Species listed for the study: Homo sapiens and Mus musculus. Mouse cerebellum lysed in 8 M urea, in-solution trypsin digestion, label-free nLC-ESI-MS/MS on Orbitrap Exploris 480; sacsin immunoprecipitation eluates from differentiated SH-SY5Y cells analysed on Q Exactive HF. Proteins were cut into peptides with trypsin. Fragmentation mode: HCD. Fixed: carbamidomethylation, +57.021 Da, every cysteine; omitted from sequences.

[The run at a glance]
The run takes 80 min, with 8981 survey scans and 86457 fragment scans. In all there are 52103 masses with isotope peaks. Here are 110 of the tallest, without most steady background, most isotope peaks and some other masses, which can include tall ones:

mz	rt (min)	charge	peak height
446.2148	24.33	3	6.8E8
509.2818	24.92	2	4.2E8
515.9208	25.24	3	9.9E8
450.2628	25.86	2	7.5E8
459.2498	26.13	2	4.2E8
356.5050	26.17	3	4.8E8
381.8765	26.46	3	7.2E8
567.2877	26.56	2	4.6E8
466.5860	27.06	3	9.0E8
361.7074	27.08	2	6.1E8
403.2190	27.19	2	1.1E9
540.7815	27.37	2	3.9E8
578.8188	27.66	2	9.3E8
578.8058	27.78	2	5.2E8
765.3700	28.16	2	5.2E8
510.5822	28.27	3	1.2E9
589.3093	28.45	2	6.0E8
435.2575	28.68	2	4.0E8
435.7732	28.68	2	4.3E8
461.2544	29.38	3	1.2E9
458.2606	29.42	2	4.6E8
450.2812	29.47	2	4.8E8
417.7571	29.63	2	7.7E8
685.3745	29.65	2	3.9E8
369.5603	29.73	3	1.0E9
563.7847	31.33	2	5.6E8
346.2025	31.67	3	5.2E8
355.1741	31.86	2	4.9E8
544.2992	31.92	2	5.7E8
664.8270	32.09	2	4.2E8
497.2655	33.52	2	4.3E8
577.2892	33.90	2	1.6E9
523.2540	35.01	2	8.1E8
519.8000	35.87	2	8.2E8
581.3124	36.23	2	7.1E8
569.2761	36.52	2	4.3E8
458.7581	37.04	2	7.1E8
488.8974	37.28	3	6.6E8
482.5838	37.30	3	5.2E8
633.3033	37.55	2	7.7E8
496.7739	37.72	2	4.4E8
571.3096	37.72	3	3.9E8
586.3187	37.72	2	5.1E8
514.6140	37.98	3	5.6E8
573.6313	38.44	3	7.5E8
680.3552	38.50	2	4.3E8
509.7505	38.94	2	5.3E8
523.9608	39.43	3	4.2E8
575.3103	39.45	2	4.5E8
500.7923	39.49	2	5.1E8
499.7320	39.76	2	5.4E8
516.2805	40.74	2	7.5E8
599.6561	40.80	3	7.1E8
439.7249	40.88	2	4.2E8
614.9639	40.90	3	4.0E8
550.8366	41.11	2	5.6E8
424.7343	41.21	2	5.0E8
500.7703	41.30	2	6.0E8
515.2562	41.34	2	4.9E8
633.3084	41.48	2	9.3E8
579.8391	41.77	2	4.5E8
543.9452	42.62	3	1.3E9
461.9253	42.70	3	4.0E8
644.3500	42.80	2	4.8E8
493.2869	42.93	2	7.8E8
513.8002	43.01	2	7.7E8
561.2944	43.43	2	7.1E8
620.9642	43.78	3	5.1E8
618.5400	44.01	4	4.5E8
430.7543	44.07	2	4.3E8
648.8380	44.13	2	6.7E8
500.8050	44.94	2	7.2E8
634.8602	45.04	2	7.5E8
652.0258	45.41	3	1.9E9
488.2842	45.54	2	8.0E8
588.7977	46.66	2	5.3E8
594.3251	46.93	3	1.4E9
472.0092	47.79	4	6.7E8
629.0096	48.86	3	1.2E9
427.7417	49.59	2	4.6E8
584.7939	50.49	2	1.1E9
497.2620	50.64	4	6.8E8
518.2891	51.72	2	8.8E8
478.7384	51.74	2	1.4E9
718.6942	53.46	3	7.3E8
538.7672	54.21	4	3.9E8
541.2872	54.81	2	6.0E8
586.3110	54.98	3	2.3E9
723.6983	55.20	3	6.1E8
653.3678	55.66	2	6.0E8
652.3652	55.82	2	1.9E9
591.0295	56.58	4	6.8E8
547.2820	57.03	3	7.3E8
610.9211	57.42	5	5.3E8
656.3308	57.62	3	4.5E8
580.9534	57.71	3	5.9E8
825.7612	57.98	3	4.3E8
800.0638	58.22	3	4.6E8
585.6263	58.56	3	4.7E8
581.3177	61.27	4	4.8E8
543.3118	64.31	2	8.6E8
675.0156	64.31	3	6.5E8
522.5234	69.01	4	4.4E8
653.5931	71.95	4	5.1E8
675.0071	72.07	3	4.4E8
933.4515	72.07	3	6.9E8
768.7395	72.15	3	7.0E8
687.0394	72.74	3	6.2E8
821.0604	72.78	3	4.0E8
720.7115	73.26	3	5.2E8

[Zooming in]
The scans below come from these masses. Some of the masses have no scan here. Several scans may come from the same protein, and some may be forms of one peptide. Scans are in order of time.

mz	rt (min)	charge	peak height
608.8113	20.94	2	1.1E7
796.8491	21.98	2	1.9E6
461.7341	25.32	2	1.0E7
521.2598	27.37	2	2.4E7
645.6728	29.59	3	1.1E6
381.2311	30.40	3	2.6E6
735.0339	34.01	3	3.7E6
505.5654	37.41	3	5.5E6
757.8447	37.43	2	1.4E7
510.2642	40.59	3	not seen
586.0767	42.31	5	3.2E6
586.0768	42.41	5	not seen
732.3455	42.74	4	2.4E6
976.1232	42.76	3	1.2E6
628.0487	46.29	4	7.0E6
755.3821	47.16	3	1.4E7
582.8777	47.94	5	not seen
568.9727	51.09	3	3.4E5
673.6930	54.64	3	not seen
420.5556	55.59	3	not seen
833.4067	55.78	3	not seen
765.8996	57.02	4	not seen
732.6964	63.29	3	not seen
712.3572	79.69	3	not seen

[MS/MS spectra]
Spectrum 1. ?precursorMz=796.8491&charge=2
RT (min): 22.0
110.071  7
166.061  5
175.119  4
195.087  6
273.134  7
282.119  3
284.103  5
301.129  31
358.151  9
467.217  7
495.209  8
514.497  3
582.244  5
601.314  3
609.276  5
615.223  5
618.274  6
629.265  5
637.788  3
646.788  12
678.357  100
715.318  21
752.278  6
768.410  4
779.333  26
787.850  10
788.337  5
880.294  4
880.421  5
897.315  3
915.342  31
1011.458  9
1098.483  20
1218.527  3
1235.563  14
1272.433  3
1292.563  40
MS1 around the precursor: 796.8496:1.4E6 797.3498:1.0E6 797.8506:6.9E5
Candidates: {"YHGHSMSDPGVSYR": "99%"}
From: Pyruvate dehydrogenase E1 component subunit alpha, somatic form, mitochondrial (Pdha1, P35486) (or a close relative)
Peak assignments: 110.071 is H immonium | 175.119 is y1 | 195.087 is internal-HG | 273.134 is a2 | 282.119 is internal-GHS | 301.129 is b2 | 358.151 is b3 | 467.217 is a4 | 495.209 is b4 | 582.244 is b5 | 609.276 is y11-H2O++ | 618.274 is y11++ | 637.788 is y12-H2O++ | 646.788 is y12++ | 678.357 is y6 | 715.318 is y13++ | 787.850 is precursor-H2O++ | 788.337 is precursor-NH3++ | 880.421 is y8 | 915.342 is b8 | 1011.458 is y9 | 1098.483 is y10 | 1218.527 is y11-NH3 | 1292.563 is y12

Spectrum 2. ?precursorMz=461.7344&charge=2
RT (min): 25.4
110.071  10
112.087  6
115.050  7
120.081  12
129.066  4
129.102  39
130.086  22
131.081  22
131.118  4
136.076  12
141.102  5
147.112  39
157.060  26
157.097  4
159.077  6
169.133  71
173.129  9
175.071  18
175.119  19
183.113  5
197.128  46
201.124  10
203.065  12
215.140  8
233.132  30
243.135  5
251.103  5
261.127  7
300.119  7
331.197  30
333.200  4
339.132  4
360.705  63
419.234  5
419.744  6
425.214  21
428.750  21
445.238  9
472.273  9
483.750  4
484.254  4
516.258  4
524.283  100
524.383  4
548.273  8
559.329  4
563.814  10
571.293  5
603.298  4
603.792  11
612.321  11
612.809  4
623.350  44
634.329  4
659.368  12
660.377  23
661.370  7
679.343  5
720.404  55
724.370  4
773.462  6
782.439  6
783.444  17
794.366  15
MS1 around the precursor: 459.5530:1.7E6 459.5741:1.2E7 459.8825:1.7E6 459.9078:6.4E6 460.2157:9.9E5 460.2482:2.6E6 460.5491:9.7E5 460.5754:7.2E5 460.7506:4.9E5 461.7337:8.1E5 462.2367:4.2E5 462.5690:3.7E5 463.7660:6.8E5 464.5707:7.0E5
Candidates: {"SDPVVSYR": "99%"}
From: Elongation factor 2 (Eef2, P58252)
Peak assignments: 112.087 is R-NH3 immonium | 136.076 is Y immonium | 175.071 is a2 | 175.119 is y1 | 203.065 is b2 | 300.119 is b3 | 360.705 is y6++ | 425.214 is y3 | 524.283 is y4 | 623.350 is y5 | 720.404 is y6

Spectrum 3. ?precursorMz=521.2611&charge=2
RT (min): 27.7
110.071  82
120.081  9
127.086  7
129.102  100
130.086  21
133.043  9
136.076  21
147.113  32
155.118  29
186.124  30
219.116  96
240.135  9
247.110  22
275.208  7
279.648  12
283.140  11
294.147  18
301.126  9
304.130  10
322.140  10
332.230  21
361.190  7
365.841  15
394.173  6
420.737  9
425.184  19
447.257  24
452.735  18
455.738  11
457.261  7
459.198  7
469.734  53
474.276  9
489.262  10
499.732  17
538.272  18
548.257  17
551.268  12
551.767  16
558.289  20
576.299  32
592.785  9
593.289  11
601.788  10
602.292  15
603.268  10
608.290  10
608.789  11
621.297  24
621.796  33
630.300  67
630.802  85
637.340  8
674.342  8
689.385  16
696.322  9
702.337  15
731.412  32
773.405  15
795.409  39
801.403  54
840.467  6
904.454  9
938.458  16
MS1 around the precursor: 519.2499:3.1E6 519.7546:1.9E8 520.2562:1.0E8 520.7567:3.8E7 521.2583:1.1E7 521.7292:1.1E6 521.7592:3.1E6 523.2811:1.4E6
Candidates: {"M(ox)VGTVIMM(ox)K": "95%"}
From: Visinin-like protein 1 (Vsnl1, P62761)
Peak assignments: 129.102 is y1-H2O | 130.086 is y1-NH3 | 147.113 is y1 | 219.116 is a2 | 240.135 is b3-CH4SO | 247.110 is b2 | 294.147 is y2 | 304.130 is b3 | 361.190 is y3-CH4SO | 425.184 is y3 | 474.276 is y4-CH4SO | 489.262 is precursor-CH4SO++ | 538.272 is y4 | 637.340 is y5 | 731.412 is y7-CH4SO | 795.409 is y7

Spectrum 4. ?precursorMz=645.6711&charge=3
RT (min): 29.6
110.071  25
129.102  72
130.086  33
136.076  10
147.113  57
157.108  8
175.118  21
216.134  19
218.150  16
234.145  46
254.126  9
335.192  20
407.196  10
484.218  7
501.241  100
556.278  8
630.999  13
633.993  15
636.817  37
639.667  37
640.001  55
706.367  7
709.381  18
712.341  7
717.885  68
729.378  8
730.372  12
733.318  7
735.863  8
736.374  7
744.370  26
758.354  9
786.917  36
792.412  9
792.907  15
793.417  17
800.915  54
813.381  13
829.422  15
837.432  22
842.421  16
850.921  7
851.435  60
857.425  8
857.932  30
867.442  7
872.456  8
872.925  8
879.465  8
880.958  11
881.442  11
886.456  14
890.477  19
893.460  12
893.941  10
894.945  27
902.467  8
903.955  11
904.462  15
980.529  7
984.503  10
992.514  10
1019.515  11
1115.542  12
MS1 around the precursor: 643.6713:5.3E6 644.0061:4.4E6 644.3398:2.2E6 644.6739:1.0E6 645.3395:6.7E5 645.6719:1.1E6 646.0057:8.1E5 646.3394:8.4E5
Candidates: {"RTQDPNTIFRGNSLTSK": "99%"}
From: Ras GTPase-activating protein 3 (Rasa3, Q60790)
Peak assignments: 129.102 is y1-H2O | 130.086 is y1-NH3 | 147.113 is y1 | 216.134 is y2-H2O | 234.145 is y2 | 335.192 is y3 | 407.196 is b7++ | 484.218 is b4-NH3 | 501.241 is b4 | 639.667 is precursor-H2O+++ | 640.001 is precursor-NH3+++ | 706.367 is y7 | 709.381 is y13-NH3++ | 712.341 is b6 | 717.885 is y13++ | 735.863 is b13-NH3++ | 744.370 is b13++ | 800.915 is b14++ | 813.381 is b7 | 842.421 is b15-H2O++ | 851.435 is b15++ | 880.958 is y16-H2O++ | 881.442 is y16-NH3++ | 894.945 is b16++ | 992.514 is y9-NH3

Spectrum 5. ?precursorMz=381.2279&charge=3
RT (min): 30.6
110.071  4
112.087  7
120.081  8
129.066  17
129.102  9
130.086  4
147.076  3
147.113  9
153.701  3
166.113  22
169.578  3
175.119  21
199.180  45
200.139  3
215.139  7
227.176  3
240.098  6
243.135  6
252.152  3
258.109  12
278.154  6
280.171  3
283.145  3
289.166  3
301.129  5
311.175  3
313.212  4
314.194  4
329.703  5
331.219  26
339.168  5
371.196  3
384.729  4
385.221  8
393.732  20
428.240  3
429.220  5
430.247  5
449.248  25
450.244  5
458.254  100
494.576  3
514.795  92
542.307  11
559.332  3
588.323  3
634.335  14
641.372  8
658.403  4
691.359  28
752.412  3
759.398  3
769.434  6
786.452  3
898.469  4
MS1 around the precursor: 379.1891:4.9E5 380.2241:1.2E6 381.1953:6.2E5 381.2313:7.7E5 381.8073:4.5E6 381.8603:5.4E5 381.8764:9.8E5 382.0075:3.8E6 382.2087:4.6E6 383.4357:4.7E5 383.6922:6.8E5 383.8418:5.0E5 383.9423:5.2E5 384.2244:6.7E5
Candidates: {"IIEQVLDRR": "99%"}
From: Vacuolar protein sorting-associated protein 33B (Vps33b, P59016)
Peak assignments: 112.087 is R-NH3 immonium | 166.113 is y2++ | 175.119 is y1 | 199.180 is a2 | 215.139 is internal-IE-CO | 227.176 is b2 | 240.098 is internal-EQ-H2O | 243.135 is internal-IE | 258.109 is internal-EQ | 280.171 is y4++ | 313.212 is y2-H2O | 314.194 is y2-NH3 | 329.703 is y5++ | 331.219 is y2 | 384.729 is y6-H2O++ | 385.221 is y6-NH3++ | 393.732 is y6++ | 428.240 is y3-H2O | 429.220 is y3-NH3 | 449.248 is y7-H2O++ | 458.254 is y7++ | 514.795 is y8++ | 542.307 is y4-NH3 | 559.332 is y4 | 641.372 is y5-NH3 | 658.403 is y5 | 769.434 is y6-NH3 | 786.452 is y6 | 898.469 is y7-NH3

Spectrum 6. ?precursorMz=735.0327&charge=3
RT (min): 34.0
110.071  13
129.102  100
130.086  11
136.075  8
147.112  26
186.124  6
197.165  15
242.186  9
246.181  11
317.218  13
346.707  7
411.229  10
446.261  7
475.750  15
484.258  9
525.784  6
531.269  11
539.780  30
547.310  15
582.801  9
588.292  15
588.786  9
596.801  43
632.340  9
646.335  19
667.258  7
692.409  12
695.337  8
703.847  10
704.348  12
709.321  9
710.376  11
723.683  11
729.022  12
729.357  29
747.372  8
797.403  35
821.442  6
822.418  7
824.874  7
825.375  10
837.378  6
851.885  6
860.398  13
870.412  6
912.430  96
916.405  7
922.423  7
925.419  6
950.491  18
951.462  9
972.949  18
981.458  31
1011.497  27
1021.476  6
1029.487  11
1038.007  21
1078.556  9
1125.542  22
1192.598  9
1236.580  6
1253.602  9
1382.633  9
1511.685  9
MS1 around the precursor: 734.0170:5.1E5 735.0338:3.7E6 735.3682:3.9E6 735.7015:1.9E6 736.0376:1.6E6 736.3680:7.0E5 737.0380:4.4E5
Candidates: {"KLLEAHEEQNVDSYTEAVK": "99%"}
From: Alpha-soluble NSF attachment protein (Napa, Q9DB05)
Peak assignments: 110.071 is H immonium | 129.102 is y1-H2O | 130.086 is y1-NH3 | 136.075 is Y immonium | 147.112 is y1 | 242.186 is b2 | 246.181 is y2 | 317.218 is y3 | 346.707 is b6++ | 411.229 is b7++ | 446.261 is y4 | 475.750 is b8++ | 531.269 is b9-NH3++ | 539.780 is b9++ | 547.310 is y5 | 588.292 is b10-NH3++ | 596.801 is b10++ | 646.335 is b11++ | 692.409 is b6 | 695.337 is b12-NH3++ | 703.847 is b12++ | 704.348 is b12++ isotope | 710.376 is y6 | 729.022 is precursor-H2O+++ | 729.357 is precursor-NH3+++ | 747.372 is b13++ | 797.403 is y7 | 821.442 is b7 | 824.874 is y14++ | 825.375 is y14++ isotope | 851.885 is y15-NH3++ | 860.398 is y15++ | 870.412 is b15-H2O++ | 912.430 is y8 | 916.405 is y16-NH3++ | 950.491 is b8 | 972.949 is y17-NH3++ | 981.458 is y17++ | 1011.497 is y9 | 1029.487 is y18-NH3++ | 1038.007 is y18++ | 1078.556 is b9 | 1125.542 is y10 | 1192.598 is b10 | 1236.580 is y11-NH3 | 1253.602 is y11 | 1382.633 is y12 | 1511.685 is y13

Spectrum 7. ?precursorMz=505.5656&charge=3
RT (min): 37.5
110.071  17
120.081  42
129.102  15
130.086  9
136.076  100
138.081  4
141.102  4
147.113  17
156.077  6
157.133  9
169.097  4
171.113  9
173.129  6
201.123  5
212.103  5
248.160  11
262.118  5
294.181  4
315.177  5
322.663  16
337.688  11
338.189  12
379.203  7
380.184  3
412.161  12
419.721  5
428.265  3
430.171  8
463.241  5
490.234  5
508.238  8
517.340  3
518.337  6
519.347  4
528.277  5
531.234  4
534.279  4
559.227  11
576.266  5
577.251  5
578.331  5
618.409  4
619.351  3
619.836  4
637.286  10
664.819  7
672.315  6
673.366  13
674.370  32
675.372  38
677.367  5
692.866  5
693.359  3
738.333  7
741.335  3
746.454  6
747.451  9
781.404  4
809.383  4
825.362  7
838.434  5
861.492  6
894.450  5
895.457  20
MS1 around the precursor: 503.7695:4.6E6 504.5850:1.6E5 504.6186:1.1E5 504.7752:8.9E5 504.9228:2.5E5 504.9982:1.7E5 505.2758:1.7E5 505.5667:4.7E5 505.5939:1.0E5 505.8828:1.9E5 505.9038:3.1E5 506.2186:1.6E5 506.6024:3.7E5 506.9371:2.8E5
Candidates: {"EYHFISTEEMTK": "99%"}
From: 55 kDa erythrocyte membrane protein (Mpp1, P70290)
Peak assignments: 110.071 is H immonium | 120.081 is F immonium | 129.102 is y1-H2O | 130.086 is y1-NH3 | 136.076 is Y immonium | 147.113 is y1 | 173.129 is internal-IS-CO | 201.123 is internal-IS | 248.160 is y2 | 379.203 is y3 | 412.161 is b3-H2O | 430.171 is b3 | 490.234 is y4-H2O | 508.238 is y4 | 559.227 is b4-H2O | 637.286 is y5 | 672.315 is b5-H2O | 738.333 is y6 | 825.362 is y7

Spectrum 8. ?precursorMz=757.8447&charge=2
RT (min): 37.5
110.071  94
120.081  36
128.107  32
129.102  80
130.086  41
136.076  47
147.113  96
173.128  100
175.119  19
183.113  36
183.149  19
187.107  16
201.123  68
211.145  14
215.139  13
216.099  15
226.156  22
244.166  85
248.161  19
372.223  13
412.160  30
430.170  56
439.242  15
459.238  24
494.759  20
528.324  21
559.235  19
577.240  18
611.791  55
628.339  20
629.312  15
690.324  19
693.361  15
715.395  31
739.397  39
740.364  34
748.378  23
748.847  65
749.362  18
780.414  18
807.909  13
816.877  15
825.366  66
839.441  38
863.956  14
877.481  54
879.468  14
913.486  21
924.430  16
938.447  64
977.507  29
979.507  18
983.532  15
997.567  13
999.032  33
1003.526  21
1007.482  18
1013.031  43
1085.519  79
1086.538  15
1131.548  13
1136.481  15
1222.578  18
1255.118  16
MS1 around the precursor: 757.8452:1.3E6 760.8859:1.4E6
Same neutral mass as scan 7, at another charge and at about the same time. Recurring here: scan 7's b3, y1, y2 and y7.
Candidates: {"EYHFISTEEMTK": "99%"}
From: 55 kDa erythrocyte membrane protein (Mpp1, P70290)
Peak assignments: 110.071 is H immonium | 120.081 is F immonium | 129.102 is y1-H2O | 130.086 is y1-NH3 | 136.076 is Y immonium | 147.113 is y1 | 173.128 is internal-IS-CO | 183.113 is internal-IS-H2O | 201.123 is internal-IS | 248.161 is y2 | 412.160 is b3-H2O | 430.170 is b3 | 559.235 is b4-H2O | 577.240 is b4 | 611.791 is y10++ | 690.324 is b5 | 825.366 is y7 | 938.447 is y8 | 1085.519 is y9 | 1136.481 is b9 | 1222.578 is y10

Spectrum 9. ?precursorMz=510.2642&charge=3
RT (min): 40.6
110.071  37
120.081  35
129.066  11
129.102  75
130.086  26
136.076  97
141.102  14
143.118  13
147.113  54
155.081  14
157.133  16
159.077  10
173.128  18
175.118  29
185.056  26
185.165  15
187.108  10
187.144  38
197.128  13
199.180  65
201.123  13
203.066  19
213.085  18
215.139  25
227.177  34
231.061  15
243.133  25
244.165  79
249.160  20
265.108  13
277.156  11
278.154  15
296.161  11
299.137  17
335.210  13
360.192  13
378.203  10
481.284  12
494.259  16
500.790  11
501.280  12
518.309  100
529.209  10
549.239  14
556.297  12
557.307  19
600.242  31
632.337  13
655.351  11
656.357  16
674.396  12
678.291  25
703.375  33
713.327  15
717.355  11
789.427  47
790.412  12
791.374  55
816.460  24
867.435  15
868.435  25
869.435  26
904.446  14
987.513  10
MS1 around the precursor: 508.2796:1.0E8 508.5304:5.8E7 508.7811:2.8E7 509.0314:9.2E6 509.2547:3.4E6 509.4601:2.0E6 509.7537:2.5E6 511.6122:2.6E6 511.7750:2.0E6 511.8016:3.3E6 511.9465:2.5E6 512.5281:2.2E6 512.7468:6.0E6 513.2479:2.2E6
Candidates: {"QAE(-h2o)AM(ox)ALLAEAERK": "35%", "none of these": "65%"}
From: Alpha-soluble NSF attachment protein (Napa, Q9DB05), if the peptide is right
Peak assignments: 129.102 is y1-H2O | 130.086 is y1-NH3 | 147.113 is y1 | 500.790 is y9++ | 529.209 is b5 | 600.242 is b6 | 632.337 is y5 | 703.375 is y6 | 713.327 is b7 | 816.460 is y7

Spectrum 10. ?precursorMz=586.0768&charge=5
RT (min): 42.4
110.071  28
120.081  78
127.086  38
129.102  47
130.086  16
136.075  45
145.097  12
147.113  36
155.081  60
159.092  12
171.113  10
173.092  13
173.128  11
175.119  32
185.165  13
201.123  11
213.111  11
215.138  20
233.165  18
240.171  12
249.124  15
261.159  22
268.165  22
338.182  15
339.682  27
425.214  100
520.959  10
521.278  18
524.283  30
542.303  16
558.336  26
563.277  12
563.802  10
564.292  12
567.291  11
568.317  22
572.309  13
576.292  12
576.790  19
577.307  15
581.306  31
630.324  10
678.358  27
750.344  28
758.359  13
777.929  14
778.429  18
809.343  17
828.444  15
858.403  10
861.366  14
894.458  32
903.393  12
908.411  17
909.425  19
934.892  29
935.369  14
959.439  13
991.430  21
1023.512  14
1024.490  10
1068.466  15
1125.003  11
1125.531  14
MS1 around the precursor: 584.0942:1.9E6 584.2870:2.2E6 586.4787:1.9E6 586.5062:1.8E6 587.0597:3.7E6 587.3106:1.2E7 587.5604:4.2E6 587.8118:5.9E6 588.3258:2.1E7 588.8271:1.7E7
Candidates: {"GPILM(ox)ELQTYRYHGHSM(ox)SDPGVSYR": "90%"}
From: Pyruvate dehydrogenase E1 component subunit alpha, somatic form, mitochondrial (Pdha1, P35486) (or a close relative)
Peak assignments: 110.071 is H immonium | 127.086 is a2 | 136.075 is Y immonium | 155.081 is b2 | 175.119 is y1 | 213.111 is y3++ | 240.171 is a3 | 268.165 is b3 | 338.182 is y2 | 339.682 is y6++ | 425.214 is y3 | 524.283 is y4 | 581.306 is y5 | 678.358 is y6 | 750.344 is b19+++ | 1125.003 is b19++

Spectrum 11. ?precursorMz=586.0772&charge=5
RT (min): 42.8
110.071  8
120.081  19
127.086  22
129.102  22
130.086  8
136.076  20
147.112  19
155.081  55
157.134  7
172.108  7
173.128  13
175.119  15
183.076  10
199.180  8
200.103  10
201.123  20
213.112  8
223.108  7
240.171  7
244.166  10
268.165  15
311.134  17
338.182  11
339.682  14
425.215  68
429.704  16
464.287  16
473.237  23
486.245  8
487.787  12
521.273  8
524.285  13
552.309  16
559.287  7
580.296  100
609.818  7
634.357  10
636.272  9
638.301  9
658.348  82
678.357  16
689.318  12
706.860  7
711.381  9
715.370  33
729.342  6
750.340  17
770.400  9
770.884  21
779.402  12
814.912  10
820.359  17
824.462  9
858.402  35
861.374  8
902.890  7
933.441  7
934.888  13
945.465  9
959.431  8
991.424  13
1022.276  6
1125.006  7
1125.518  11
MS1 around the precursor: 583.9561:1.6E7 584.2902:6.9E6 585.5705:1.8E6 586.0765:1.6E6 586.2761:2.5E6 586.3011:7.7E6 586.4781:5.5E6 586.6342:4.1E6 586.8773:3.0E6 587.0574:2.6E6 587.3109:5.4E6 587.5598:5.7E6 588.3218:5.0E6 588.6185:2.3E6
The same precursor as scan 10 and at about the same time. The peaks in common include scan 10's b19+++, y1, y2, y3, y3++, y4, y6 and y6++.
Candidates: {"GPILM(ox)ELQTYRYHGHSM(ox)SDPGVSYR": "90%"}
From: Pyruvate dehydrogenase E1 component subunit alpha, somatic form, mitochondrial (Pdha1, P35486) (or a close relative)
Peak assignments: 110.071 is H immonium | 127.086 is a2 | 136.076 is Y immonium | 155.081 is b2 | 175.119 is y1 | 213.112 is y3++ | 240.171 is a3 | 268.165 is b3 | 338.182 is y2 | 339.682 is y6++ | 425.215 is y3 | 464.287 is b5-CH4SO | 524.285 is y4 | 559.287 is b14+++ | 678.357 is y6 | 750.340 is b19+++ | 1125.006 is b19++

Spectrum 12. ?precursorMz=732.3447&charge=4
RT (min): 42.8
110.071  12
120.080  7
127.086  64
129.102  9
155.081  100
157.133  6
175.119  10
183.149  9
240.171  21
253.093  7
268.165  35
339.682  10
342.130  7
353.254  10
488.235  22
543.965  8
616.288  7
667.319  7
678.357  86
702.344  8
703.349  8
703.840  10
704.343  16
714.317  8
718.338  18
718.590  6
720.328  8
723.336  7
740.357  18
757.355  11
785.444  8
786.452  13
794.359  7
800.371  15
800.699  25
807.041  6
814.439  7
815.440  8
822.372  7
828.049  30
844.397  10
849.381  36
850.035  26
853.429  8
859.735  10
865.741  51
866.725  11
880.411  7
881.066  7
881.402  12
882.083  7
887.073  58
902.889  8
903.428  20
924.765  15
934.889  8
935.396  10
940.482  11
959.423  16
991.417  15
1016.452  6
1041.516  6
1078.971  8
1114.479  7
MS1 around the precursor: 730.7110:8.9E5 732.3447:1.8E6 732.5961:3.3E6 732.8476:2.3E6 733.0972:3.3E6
Same neutral mass as scan 11, at another charge and at about the same time. The peaks in common include that scan's b2, b3, y1, y6 and y6++.
Candidates: {"GPILM(ox)ELQTYRYHGHSM(ox)SDPGVSYR": "90%"}
From: Pyruvate dehydrogenase E1 component subunit alpha, somatic form, mitochondrial (Pdha1, P35486) (or a close relative)
Peak assignments: 110.071 is H immonium | 127.086 is a2 | 155.081 is b2 | 175.119 is y1 | 240.171 is a3 | 268.165 is b3 | 339.682 is y6++ | 678.357 is y6 | 714.317 is y13-H2O++ | 757.355 is y19+++ | 800.371 is y20+++ | 800.699 is y20+++ isotope | 849.381 is y21+++ | 880.411 is y8 | 887.073 is y22+++ | 924.765 is y23+++ | 1078.971 is y18++ | 1114.479 is y10

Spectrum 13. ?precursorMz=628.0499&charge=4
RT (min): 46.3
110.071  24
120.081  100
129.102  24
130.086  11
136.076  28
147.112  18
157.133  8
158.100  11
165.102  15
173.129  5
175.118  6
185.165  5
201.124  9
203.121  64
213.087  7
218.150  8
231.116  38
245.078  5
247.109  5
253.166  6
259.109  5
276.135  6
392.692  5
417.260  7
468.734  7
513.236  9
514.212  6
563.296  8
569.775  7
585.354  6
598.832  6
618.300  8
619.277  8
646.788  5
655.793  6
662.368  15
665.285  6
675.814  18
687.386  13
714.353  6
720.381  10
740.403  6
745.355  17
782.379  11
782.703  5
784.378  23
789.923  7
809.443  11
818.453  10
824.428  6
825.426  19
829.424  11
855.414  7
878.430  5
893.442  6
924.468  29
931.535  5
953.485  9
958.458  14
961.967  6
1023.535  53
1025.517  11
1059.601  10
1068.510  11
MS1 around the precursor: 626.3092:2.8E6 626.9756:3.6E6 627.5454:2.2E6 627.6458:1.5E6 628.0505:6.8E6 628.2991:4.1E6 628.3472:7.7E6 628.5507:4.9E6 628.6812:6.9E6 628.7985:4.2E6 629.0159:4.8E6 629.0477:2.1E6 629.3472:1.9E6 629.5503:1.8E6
Candidates: {"FQSSHHSTDITSLDQYVERMK": "99%"}
From: Endoplasmin (Hsp90b1, P08113)
Peak assignments: 110.071 is H immonium | 120.081 is F immonium | 129.102 is y1-H2O | 130.086 is y1-NH3 | 136.076 is Y immonium | 147.112 is y1 | 259.109 is b2-NH3 | 276.135 is b2 | 468.734 is y7-NH3++ | 514.212 is b9++ | 563.296 is y4 | 655.793 is b12-H2O++ | 662.368 is y5 | 745.355 is y19+++ | 825.426 is y6 | 893.442 is y15++ | 953.485 is y7 | 961.967 is y16++ | 1068.510 is y8

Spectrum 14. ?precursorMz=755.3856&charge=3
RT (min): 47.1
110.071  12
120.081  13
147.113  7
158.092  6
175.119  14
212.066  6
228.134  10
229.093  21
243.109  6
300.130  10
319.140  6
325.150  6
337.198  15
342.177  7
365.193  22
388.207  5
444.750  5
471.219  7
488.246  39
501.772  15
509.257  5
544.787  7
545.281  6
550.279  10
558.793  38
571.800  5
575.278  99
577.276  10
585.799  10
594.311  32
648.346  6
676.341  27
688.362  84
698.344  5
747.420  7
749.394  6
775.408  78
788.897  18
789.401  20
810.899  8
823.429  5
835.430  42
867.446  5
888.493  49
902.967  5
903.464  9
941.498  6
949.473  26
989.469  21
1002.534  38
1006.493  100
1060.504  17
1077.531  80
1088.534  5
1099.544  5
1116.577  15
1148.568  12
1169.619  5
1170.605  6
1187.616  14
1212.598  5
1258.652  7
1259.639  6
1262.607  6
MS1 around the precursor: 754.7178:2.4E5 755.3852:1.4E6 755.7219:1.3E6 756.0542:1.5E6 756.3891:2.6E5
Candidates: {"VAGHPDVVINNAAGNFISPSER": "99%"}
From: 2,4-dienoyl-CoA reductase [(3E)-enoyl-CoA-producing], mitochondrial (Decr1, Q9CQ62)
Peak assignments: 110.071 is H immonium | 120.081 is F immonium | 158.092 is y1-NH3 | 175.119 is y1 | 228.134 is b3 | 229.093 is internal-NN | 243.109 is internal-AGN | 300.130 is internal-NNA | 319.140 is internal-GNF | 337.198 is a4 | 342.177 is internal-INN | 365.193 is b4 | 388.207 is b8++ | 444.750 is b9++ | 471.219 is y4-NH3 | 488.246 is y4 | 501.772 is b10++ | 550.279 is b11-NH3++ | 558.793 is b11++ | 575.278 is y5 | 577.276 is b6 | 585.799 is b12-NH3++ | 594.311 is b12++ | 648.346 is a7 | 676.341 is b7 | 688.362 is y6 | 775.408 is b8 | 788.897 is b16++ | 789.401 is b16++ isotope | 835.430 is y7 | 888.493 is b9 | 949.473 is y8 | 989.469 is y9-NH3 | 1002.534 is b10 | 1006.493 is y9 | 1060.504 is y10-NH3 | 1077.531 is y10 | 1099.544 is b11-NH3 | 1116.577 is b11 | 1148.568 is y11 | 1187.616 is b12 | 1258.652 is b13 | 1262.607 is y12

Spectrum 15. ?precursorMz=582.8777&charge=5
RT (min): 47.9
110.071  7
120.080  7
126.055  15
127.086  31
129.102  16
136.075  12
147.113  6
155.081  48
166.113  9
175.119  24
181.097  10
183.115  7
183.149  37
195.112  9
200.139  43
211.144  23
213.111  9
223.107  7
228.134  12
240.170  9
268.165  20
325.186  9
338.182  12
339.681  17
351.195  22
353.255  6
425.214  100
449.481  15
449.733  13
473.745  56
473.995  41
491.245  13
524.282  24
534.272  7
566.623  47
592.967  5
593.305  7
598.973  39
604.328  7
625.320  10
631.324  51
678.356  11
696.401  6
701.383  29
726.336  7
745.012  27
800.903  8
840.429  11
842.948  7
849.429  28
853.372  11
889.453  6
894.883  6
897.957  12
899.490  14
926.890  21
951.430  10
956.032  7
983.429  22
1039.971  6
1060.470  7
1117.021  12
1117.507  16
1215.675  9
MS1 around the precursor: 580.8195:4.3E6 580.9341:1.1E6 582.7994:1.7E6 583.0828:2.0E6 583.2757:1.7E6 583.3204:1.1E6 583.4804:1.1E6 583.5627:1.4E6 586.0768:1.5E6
Compared with scan 10, this peptide measures about 16.00 Da lighter. Shared peaks include that scan's b3, y1, y2, y3, y3++, y4, y6 and y6++. Shifted by that mass, divided by the ion's charge: scan 10's b19++ to 1117.021, b19+++ to 745.012.
Candidates: {"GPILMELQTYRYHGHSM(ox)SDPGVSYR": "55%", "GPILM(ox)ELQTYRYHGHSMSDPGVSYR": "30%"}
These differ only in where the modification sits.
From: Pyruvate dehydrogenase E1 component subunit alpha, somatic form, mitochondrial (Pdha1, P35486) (or a close relative)
Peak assignments (first sequence): 110.071 is H immonium | 127.086 is a2 | 136.075 is Y immonium | 155.081 is b2 | 175.119 is y1 | 213.111 is y3++ | 240.170 is a3 | 268.165 is b3 | 338.182 is y2 | 339.681 is y6++ | 425.214 is y3 | 524.282 is y4 | 678.356 is y6 | 745.012 is b19+++ | 1117.021 is b19++
Probably co-isolated: KPLPDHVSIVEPKDEILPTTPISEQK [z=5] - 147.113 is y1 | 491.245 is y4 | 604.328 is y5 | 701.383 is y6 | 1215.675 is b11

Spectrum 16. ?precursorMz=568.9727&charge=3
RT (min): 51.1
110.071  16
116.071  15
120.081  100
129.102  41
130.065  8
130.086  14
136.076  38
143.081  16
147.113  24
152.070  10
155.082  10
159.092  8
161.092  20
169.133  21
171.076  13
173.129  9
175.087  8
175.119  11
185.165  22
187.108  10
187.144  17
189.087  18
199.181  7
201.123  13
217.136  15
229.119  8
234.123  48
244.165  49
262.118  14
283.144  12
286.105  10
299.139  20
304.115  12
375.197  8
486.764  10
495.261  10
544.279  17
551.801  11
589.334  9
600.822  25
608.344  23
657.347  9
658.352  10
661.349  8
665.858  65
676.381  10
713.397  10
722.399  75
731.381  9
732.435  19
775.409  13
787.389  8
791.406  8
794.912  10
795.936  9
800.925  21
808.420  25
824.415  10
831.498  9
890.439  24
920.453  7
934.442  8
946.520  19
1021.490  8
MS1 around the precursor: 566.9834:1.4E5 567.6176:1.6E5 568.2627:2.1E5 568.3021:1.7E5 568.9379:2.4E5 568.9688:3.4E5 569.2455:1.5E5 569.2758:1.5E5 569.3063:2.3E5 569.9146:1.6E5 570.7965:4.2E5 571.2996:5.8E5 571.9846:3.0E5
Candidates: {"NFLDLISSSGRRDPK": "99%"}
From: Ras GTPase-activating protein 3 (Rasa3, Q60790)
Peak assignments: 120.081 is F immonium | 129.102 is y1-H2O | 130.086 is y1-NH3 | 147.113 is y1 | 173.129 is internal-IS-CO | 201.123 is internal-IS | 229.119 is internal-LD | 234.123 is a2 | 244.165 is y2 | 262.118 is b2 | 495.261 is y9++ | 551.801 is y10++ | 608.344 is y11++ | 657.347 is y12-NH3++ | 665.858 is y12++ | 713.397 is y13-H2O++ | 722.399 is y13++ | 731.381 is b13++ | 795.936 is y14++

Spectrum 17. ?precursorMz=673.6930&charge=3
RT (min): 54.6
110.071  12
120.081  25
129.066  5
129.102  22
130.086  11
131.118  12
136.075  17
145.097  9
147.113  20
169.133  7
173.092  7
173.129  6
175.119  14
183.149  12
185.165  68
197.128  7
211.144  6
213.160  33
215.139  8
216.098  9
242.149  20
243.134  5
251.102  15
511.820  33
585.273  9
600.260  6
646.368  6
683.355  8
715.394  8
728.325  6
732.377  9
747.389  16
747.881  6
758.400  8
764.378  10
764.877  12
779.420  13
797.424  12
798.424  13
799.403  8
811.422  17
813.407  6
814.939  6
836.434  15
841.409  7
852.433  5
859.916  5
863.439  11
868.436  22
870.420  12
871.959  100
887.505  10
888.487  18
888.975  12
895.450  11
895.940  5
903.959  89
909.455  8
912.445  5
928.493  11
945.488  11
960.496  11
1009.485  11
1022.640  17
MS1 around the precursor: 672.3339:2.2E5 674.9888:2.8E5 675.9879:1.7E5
Candidates: {"VIANQQSRLPALQM(ox)FMR": "55%", "VIANQQSRLPALQMFM(ox)R": "40%"}
These differ only in where the modification sits.
From: 55 kDa erythrocyte membrane protein (Mpp1, P70290)
Peak assignments (first sequence): 120.081 is F immonium | 175.119 is y1 | 185.165 is a2 | 213.160 is b2 | 600.260 is y4 | 646.368 is b12++ | 683.355 is y11++ | 715.394 is y12-CH4SO++ | 728.325 is y5 | 747.389 is y12++ | 779.420 is y13-CH4SO++ | 811.422 is y13++ | 841.409 is y6 | 859.916 is y14-NH3++ | 868.436 is y14++ | 871.959 is y15-CH4SO++ | 895.450 is y15-NH3++ | 903.959 is y15++ | 912.445 is y7 | 960.496 is y16++ | 1009.485 is y8

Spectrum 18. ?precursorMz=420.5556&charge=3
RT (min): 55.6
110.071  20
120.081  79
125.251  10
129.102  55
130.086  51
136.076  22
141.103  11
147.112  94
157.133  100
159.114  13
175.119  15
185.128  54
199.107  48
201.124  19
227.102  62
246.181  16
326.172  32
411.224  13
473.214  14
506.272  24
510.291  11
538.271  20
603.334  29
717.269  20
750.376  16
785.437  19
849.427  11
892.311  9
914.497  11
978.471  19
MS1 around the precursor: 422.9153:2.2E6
Candidates: {"LAPEVM(ox)EDLVK": "99%"}
From: Visinin-like protein 1 (Vsnl1, P62761)
Peak assignments: 129.102 is y1-H2O | 130.086 is y1-NH3 | 147.112 is y1 | 157.133 is a2 | 185.128 is b2 | 199.107 is internal-PE-CO | 227.102 is internal-PE | 246.181 is y2 | 326.172 is internal-PEV | 411.224 is b4 | 506.272 is y9-CH4SO++ | 510.291 is b5 | 538.271 is y9++ | 603.334 is y5 | 750.376 is y6 | 785.437 is y7-CH4SO | 849.427 is y7 | 978.471 is y8

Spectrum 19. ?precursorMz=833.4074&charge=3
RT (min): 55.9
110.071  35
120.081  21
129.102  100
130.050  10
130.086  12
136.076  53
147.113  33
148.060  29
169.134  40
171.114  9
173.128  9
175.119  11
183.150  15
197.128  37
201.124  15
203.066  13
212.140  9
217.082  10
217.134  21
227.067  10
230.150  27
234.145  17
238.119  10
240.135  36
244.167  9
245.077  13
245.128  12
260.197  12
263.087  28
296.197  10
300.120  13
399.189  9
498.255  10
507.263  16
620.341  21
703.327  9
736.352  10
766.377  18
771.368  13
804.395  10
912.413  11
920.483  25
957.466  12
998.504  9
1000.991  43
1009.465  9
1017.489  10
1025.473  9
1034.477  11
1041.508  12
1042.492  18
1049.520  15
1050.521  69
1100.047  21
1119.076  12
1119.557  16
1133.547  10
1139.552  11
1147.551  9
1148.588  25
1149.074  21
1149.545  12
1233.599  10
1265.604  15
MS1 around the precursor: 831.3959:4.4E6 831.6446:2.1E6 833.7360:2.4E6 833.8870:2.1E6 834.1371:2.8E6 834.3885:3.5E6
Against scan 2, this peptide measures about 1575.75 Da heavier. Recurring here: scan 2's b2 and b3. Moved by the same mass, divided by the ion's charge: that scan's y6++ to 1148.588 (y20++ here).
Candidates: {"SDPVVSYRETVSEESNVLCLSK": "99%"}
From: Elongation factor 2 (Eef2, P58252)
Peak assignments: 129.102 is y1-H2O | 130.086 is y1-NH3 | 136.076 is Y immonium | 147.113 is y1 | 203.066 is b2 | 234.145 is y2 | 245.128 is y4-H2O++ | 296.197 is internal-PVV | 300.120 is b3 | 399.189 is b4 | 498.255 is b5 | 507.263 is y4 | 620.341 is y5 | 804.395 is y21+++ | 920.483 is y8 | 957.466 is y16++ | 1000.991 is y17++ | 1041.508 is y18-H2O++ | 1049.520 is y9 | 1050.521 is y18++ | 1100.047 is y19++ | 1139.552 is y20-H2O++ | 1148.588 is y20++ | 1233.599 is b11 | 1265.604 is y11

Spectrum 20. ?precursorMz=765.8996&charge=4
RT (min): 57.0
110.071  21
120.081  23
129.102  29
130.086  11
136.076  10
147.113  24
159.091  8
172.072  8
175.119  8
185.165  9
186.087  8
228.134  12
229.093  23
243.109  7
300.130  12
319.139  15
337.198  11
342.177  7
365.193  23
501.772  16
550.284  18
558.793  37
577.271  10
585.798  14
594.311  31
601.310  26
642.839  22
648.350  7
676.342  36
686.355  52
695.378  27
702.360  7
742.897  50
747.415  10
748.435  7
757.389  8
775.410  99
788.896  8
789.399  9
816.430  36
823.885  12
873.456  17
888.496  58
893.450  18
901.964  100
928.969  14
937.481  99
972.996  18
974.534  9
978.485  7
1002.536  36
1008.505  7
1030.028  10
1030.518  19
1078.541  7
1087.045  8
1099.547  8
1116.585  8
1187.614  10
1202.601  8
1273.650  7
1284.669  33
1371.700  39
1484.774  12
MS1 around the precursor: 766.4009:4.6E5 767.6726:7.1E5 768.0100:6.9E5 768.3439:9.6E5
Compared with scan 14, the neutral mass is about 796.43 Da heavier. Recurring here: that scan's b9, b10, b10++, b11, b11++, b12, b12++ and b16++. Shifted by that mass: that scan's y4 to 1284.669 (y11 here), y5 to 1371.700 (y12 here), y6 to 1484.774 (y13 here).
Candidates: {"VAGHPDVVINNAAGNFISPSERLTPNGWK": "99%"}
From: 2,4-dienoyl-CoA reductase [(3E)-enoyl-CoA-producing], mitochondrial (Decr1, Q9CQ62)
Peak assignments: 110.071 is H immonium | 120.081 is F immonium | 129.102 is y1-H2O | 130.086 is y1-NH3 | 147.113 is y1 | 159.091 is W immonium | 172.072 is internal-GN | 186.087 is internal-NA | 228.134 is b3 | 229.093 is internal-NN | 243.109 is internal-AGN | 300.130 is internal-NNA | 319.139 is internal-GNF | 337.198 is a4 | 342.177 is internal-INN | 365.193 is b4 | 501.772 is b10++ | 550.284 is b11-NH3++ | 558.793 is b11++ | 577.271 is b6 | 585.798 is b12-NH3++ | 594.311 is b12++ | 601.310 is y5 | 642.839 is y11++ | 648.350 is a7 | 676.342 is b7 | 686.355 is y12++ | 702.360 is y6 | 742.897 is y13++ | 747.415 is a8 | 775.410 is b8 | 788.896 is b16++ | 789.399 is b16++ isotope | 816.430 is y14++ | 873.456 is y15++ | 888.496 is b9 | 893.450 is y16-NH3++ | 901.964 is y16++ | 928.969 is b19-NH3++ | 937.481 is b19++ | 972.996 is y18++ | 1002.536 is b10 | 1030.028 is y19++ | 1087.045 is y20++ | 1099.547 is b11-NH3 | 1116.585 is b11 | 1187.614 is b12 | 1284.669 is y11 | 1371.700 is y12 | 1484.774 is y13

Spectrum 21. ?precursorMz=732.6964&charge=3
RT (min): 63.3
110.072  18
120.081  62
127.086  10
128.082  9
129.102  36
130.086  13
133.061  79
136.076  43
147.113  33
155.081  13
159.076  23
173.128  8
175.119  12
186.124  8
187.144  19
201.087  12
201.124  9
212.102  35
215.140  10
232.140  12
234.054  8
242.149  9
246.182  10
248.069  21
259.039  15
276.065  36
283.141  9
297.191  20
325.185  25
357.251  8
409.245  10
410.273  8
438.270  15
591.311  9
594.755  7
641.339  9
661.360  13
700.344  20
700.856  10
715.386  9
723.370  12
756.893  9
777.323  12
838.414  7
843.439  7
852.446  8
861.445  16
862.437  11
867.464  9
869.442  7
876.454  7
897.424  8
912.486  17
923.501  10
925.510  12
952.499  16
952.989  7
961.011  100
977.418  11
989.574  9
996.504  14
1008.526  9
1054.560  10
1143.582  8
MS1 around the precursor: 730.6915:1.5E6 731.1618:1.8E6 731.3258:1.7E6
Candidates: {"DCPSGRLNLEEFQQLYVK": "90%"}
From: Visinin-like protein 1 (Vsnl1, P62761)
Peak assignments: 120.081 is F immonium | 129.102 is y1-H2O | 130.086 is y1-NH3 | 136.076 is Y immonium | 147.113 is y1 | 246.182 is y2 | 248.069 is a2 | 276.065 is b2 | 409.245 is y3 | 912.486 is y15++ | 925.510 is y7 | 952.499 is y16-NH3++ | 961.011 is y16++ | 1054.560 is y8

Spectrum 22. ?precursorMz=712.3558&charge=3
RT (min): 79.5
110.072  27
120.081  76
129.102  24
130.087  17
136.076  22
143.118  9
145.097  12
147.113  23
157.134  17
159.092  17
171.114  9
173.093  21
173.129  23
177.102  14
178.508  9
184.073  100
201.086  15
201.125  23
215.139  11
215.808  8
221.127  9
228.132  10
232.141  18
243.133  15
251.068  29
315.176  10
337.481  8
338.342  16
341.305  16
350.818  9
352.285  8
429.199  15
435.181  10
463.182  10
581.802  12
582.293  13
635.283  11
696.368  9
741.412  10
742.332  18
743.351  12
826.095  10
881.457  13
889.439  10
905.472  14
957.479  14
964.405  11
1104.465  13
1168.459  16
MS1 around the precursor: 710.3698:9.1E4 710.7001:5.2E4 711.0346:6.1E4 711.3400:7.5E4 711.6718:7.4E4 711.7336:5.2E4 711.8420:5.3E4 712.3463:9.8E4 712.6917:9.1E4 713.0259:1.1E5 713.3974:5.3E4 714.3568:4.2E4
Candidates: unidentified

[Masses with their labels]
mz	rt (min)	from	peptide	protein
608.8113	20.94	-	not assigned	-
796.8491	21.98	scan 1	YHGHSMSDPGVSYR	Pdha1 (or a close relative)
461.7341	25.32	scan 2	SDPVVSYR	Eef2
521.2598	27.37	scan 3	M(ox)VGTVIMM(ox)K	Vsnl1
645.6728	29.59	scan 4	RTQDPNTIFRGNSLTSK	Rasa3
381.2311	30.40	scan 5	IIEQVLDRR	Vps33b
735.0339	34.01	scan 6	KLLEAHEEQNVDSYTEAVK	Napa
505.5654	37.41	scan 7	EYHFISTEEMTK	Mpp1
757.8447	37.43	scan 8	EYHFISTEEMTK	Mpp1
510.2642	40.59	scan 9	QAE(-h2o)AM(ox)ALLAEAERK (only a guess)	Napa, if the peptide is right
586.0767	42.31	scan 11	GPILM(ox)ELQTYRYHGHSM(ox)SDPGVSYR	Pdha1 (or a close relative)
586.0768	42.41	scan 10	GPILM(ox)ELQTYRYHGHSM(ox)SDPGVSYR	Pdha1 (or a close relative)
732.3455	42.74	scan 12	GPILM(ox)ELQTYRYHGHSM(ox)SDPGVSYR	Pdha1 (or a close relative)
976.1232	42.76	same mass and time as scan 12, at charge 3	GPILM(ox)ELQTYRYHGHSM(ox)SDPGVSYR	Pdha1 (or a close relative)
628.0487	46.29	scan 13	FQSSHHSTDITSLDQYVERMK	Hsp90b1
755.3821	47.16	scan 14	VAGHPDVVINNAAGNFISPSER	Decr1
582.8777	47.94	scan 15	GPILMELQTYRYHGHSM(ox)SDPGVSYR (site uncertain)	Pdha1 (or a close relative)
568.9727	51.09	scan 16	NFLDLISSSGRRDPK	Rasa3
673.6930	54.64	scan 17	VIANQQSRLPALQM(ox)FMR (site uncertain)	Mpp1
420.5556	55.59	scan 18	LAPEVM(ox)EDLVK	Vsnl1
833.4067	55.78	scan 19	SDPVVSYRETVSEESNVLCLSK	Eef2
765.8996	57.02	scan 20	VAGHPDVVINNAAGNFISPSERLTPNGWK	Decr1
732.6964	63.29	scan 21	DCPSGRLNLEEFQQLYVK	Vsnl1
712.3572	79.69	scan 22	not assigned	-

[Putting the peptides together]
- Scans 1, 10, 11, 12 and 15: 2 peptides of Pyruvate dehydrogenase E1 component subunit alpha, somatic form, mitochondrial (Pdha1, P35486). These scans cover residues 278-302 of its 390 residues. Each could also come from a close relative.
- Scans 2 and 19: 2 peptides of Elongation factor 2 (Eef2, P58252). These scans cover residues 573-594 of its 858 residues.
- Scans 3, 18 and 21: 3 peptides of Visinin-like protein 1 (Vsnl1, P62761). These scans cover residues 8-18, 37-54 and 131-139 of its 191 residues.
- Scans 4 and 16: 2 peptides of Ras GTPase-activating protein 3 (Rasa3, Q60790). These scans cover residues 362-378 and 556-570 of its 834 residues.
- Scans 7, 8 and 17: 2 peptides of 55 kDa erythrocyte membrane protein (Mpp1, P70290). These scans cover residues 148-164 and 330-341 of its 466 residues.
- Scans 14 and 20: 2 peptides of 2,4-dienoyl-CoA reductase [(3E)-enoyl-CoA-producing], mitochondrial (Decr1, Q9CQ62). These scans cover residues 134-162 of its 335 residues.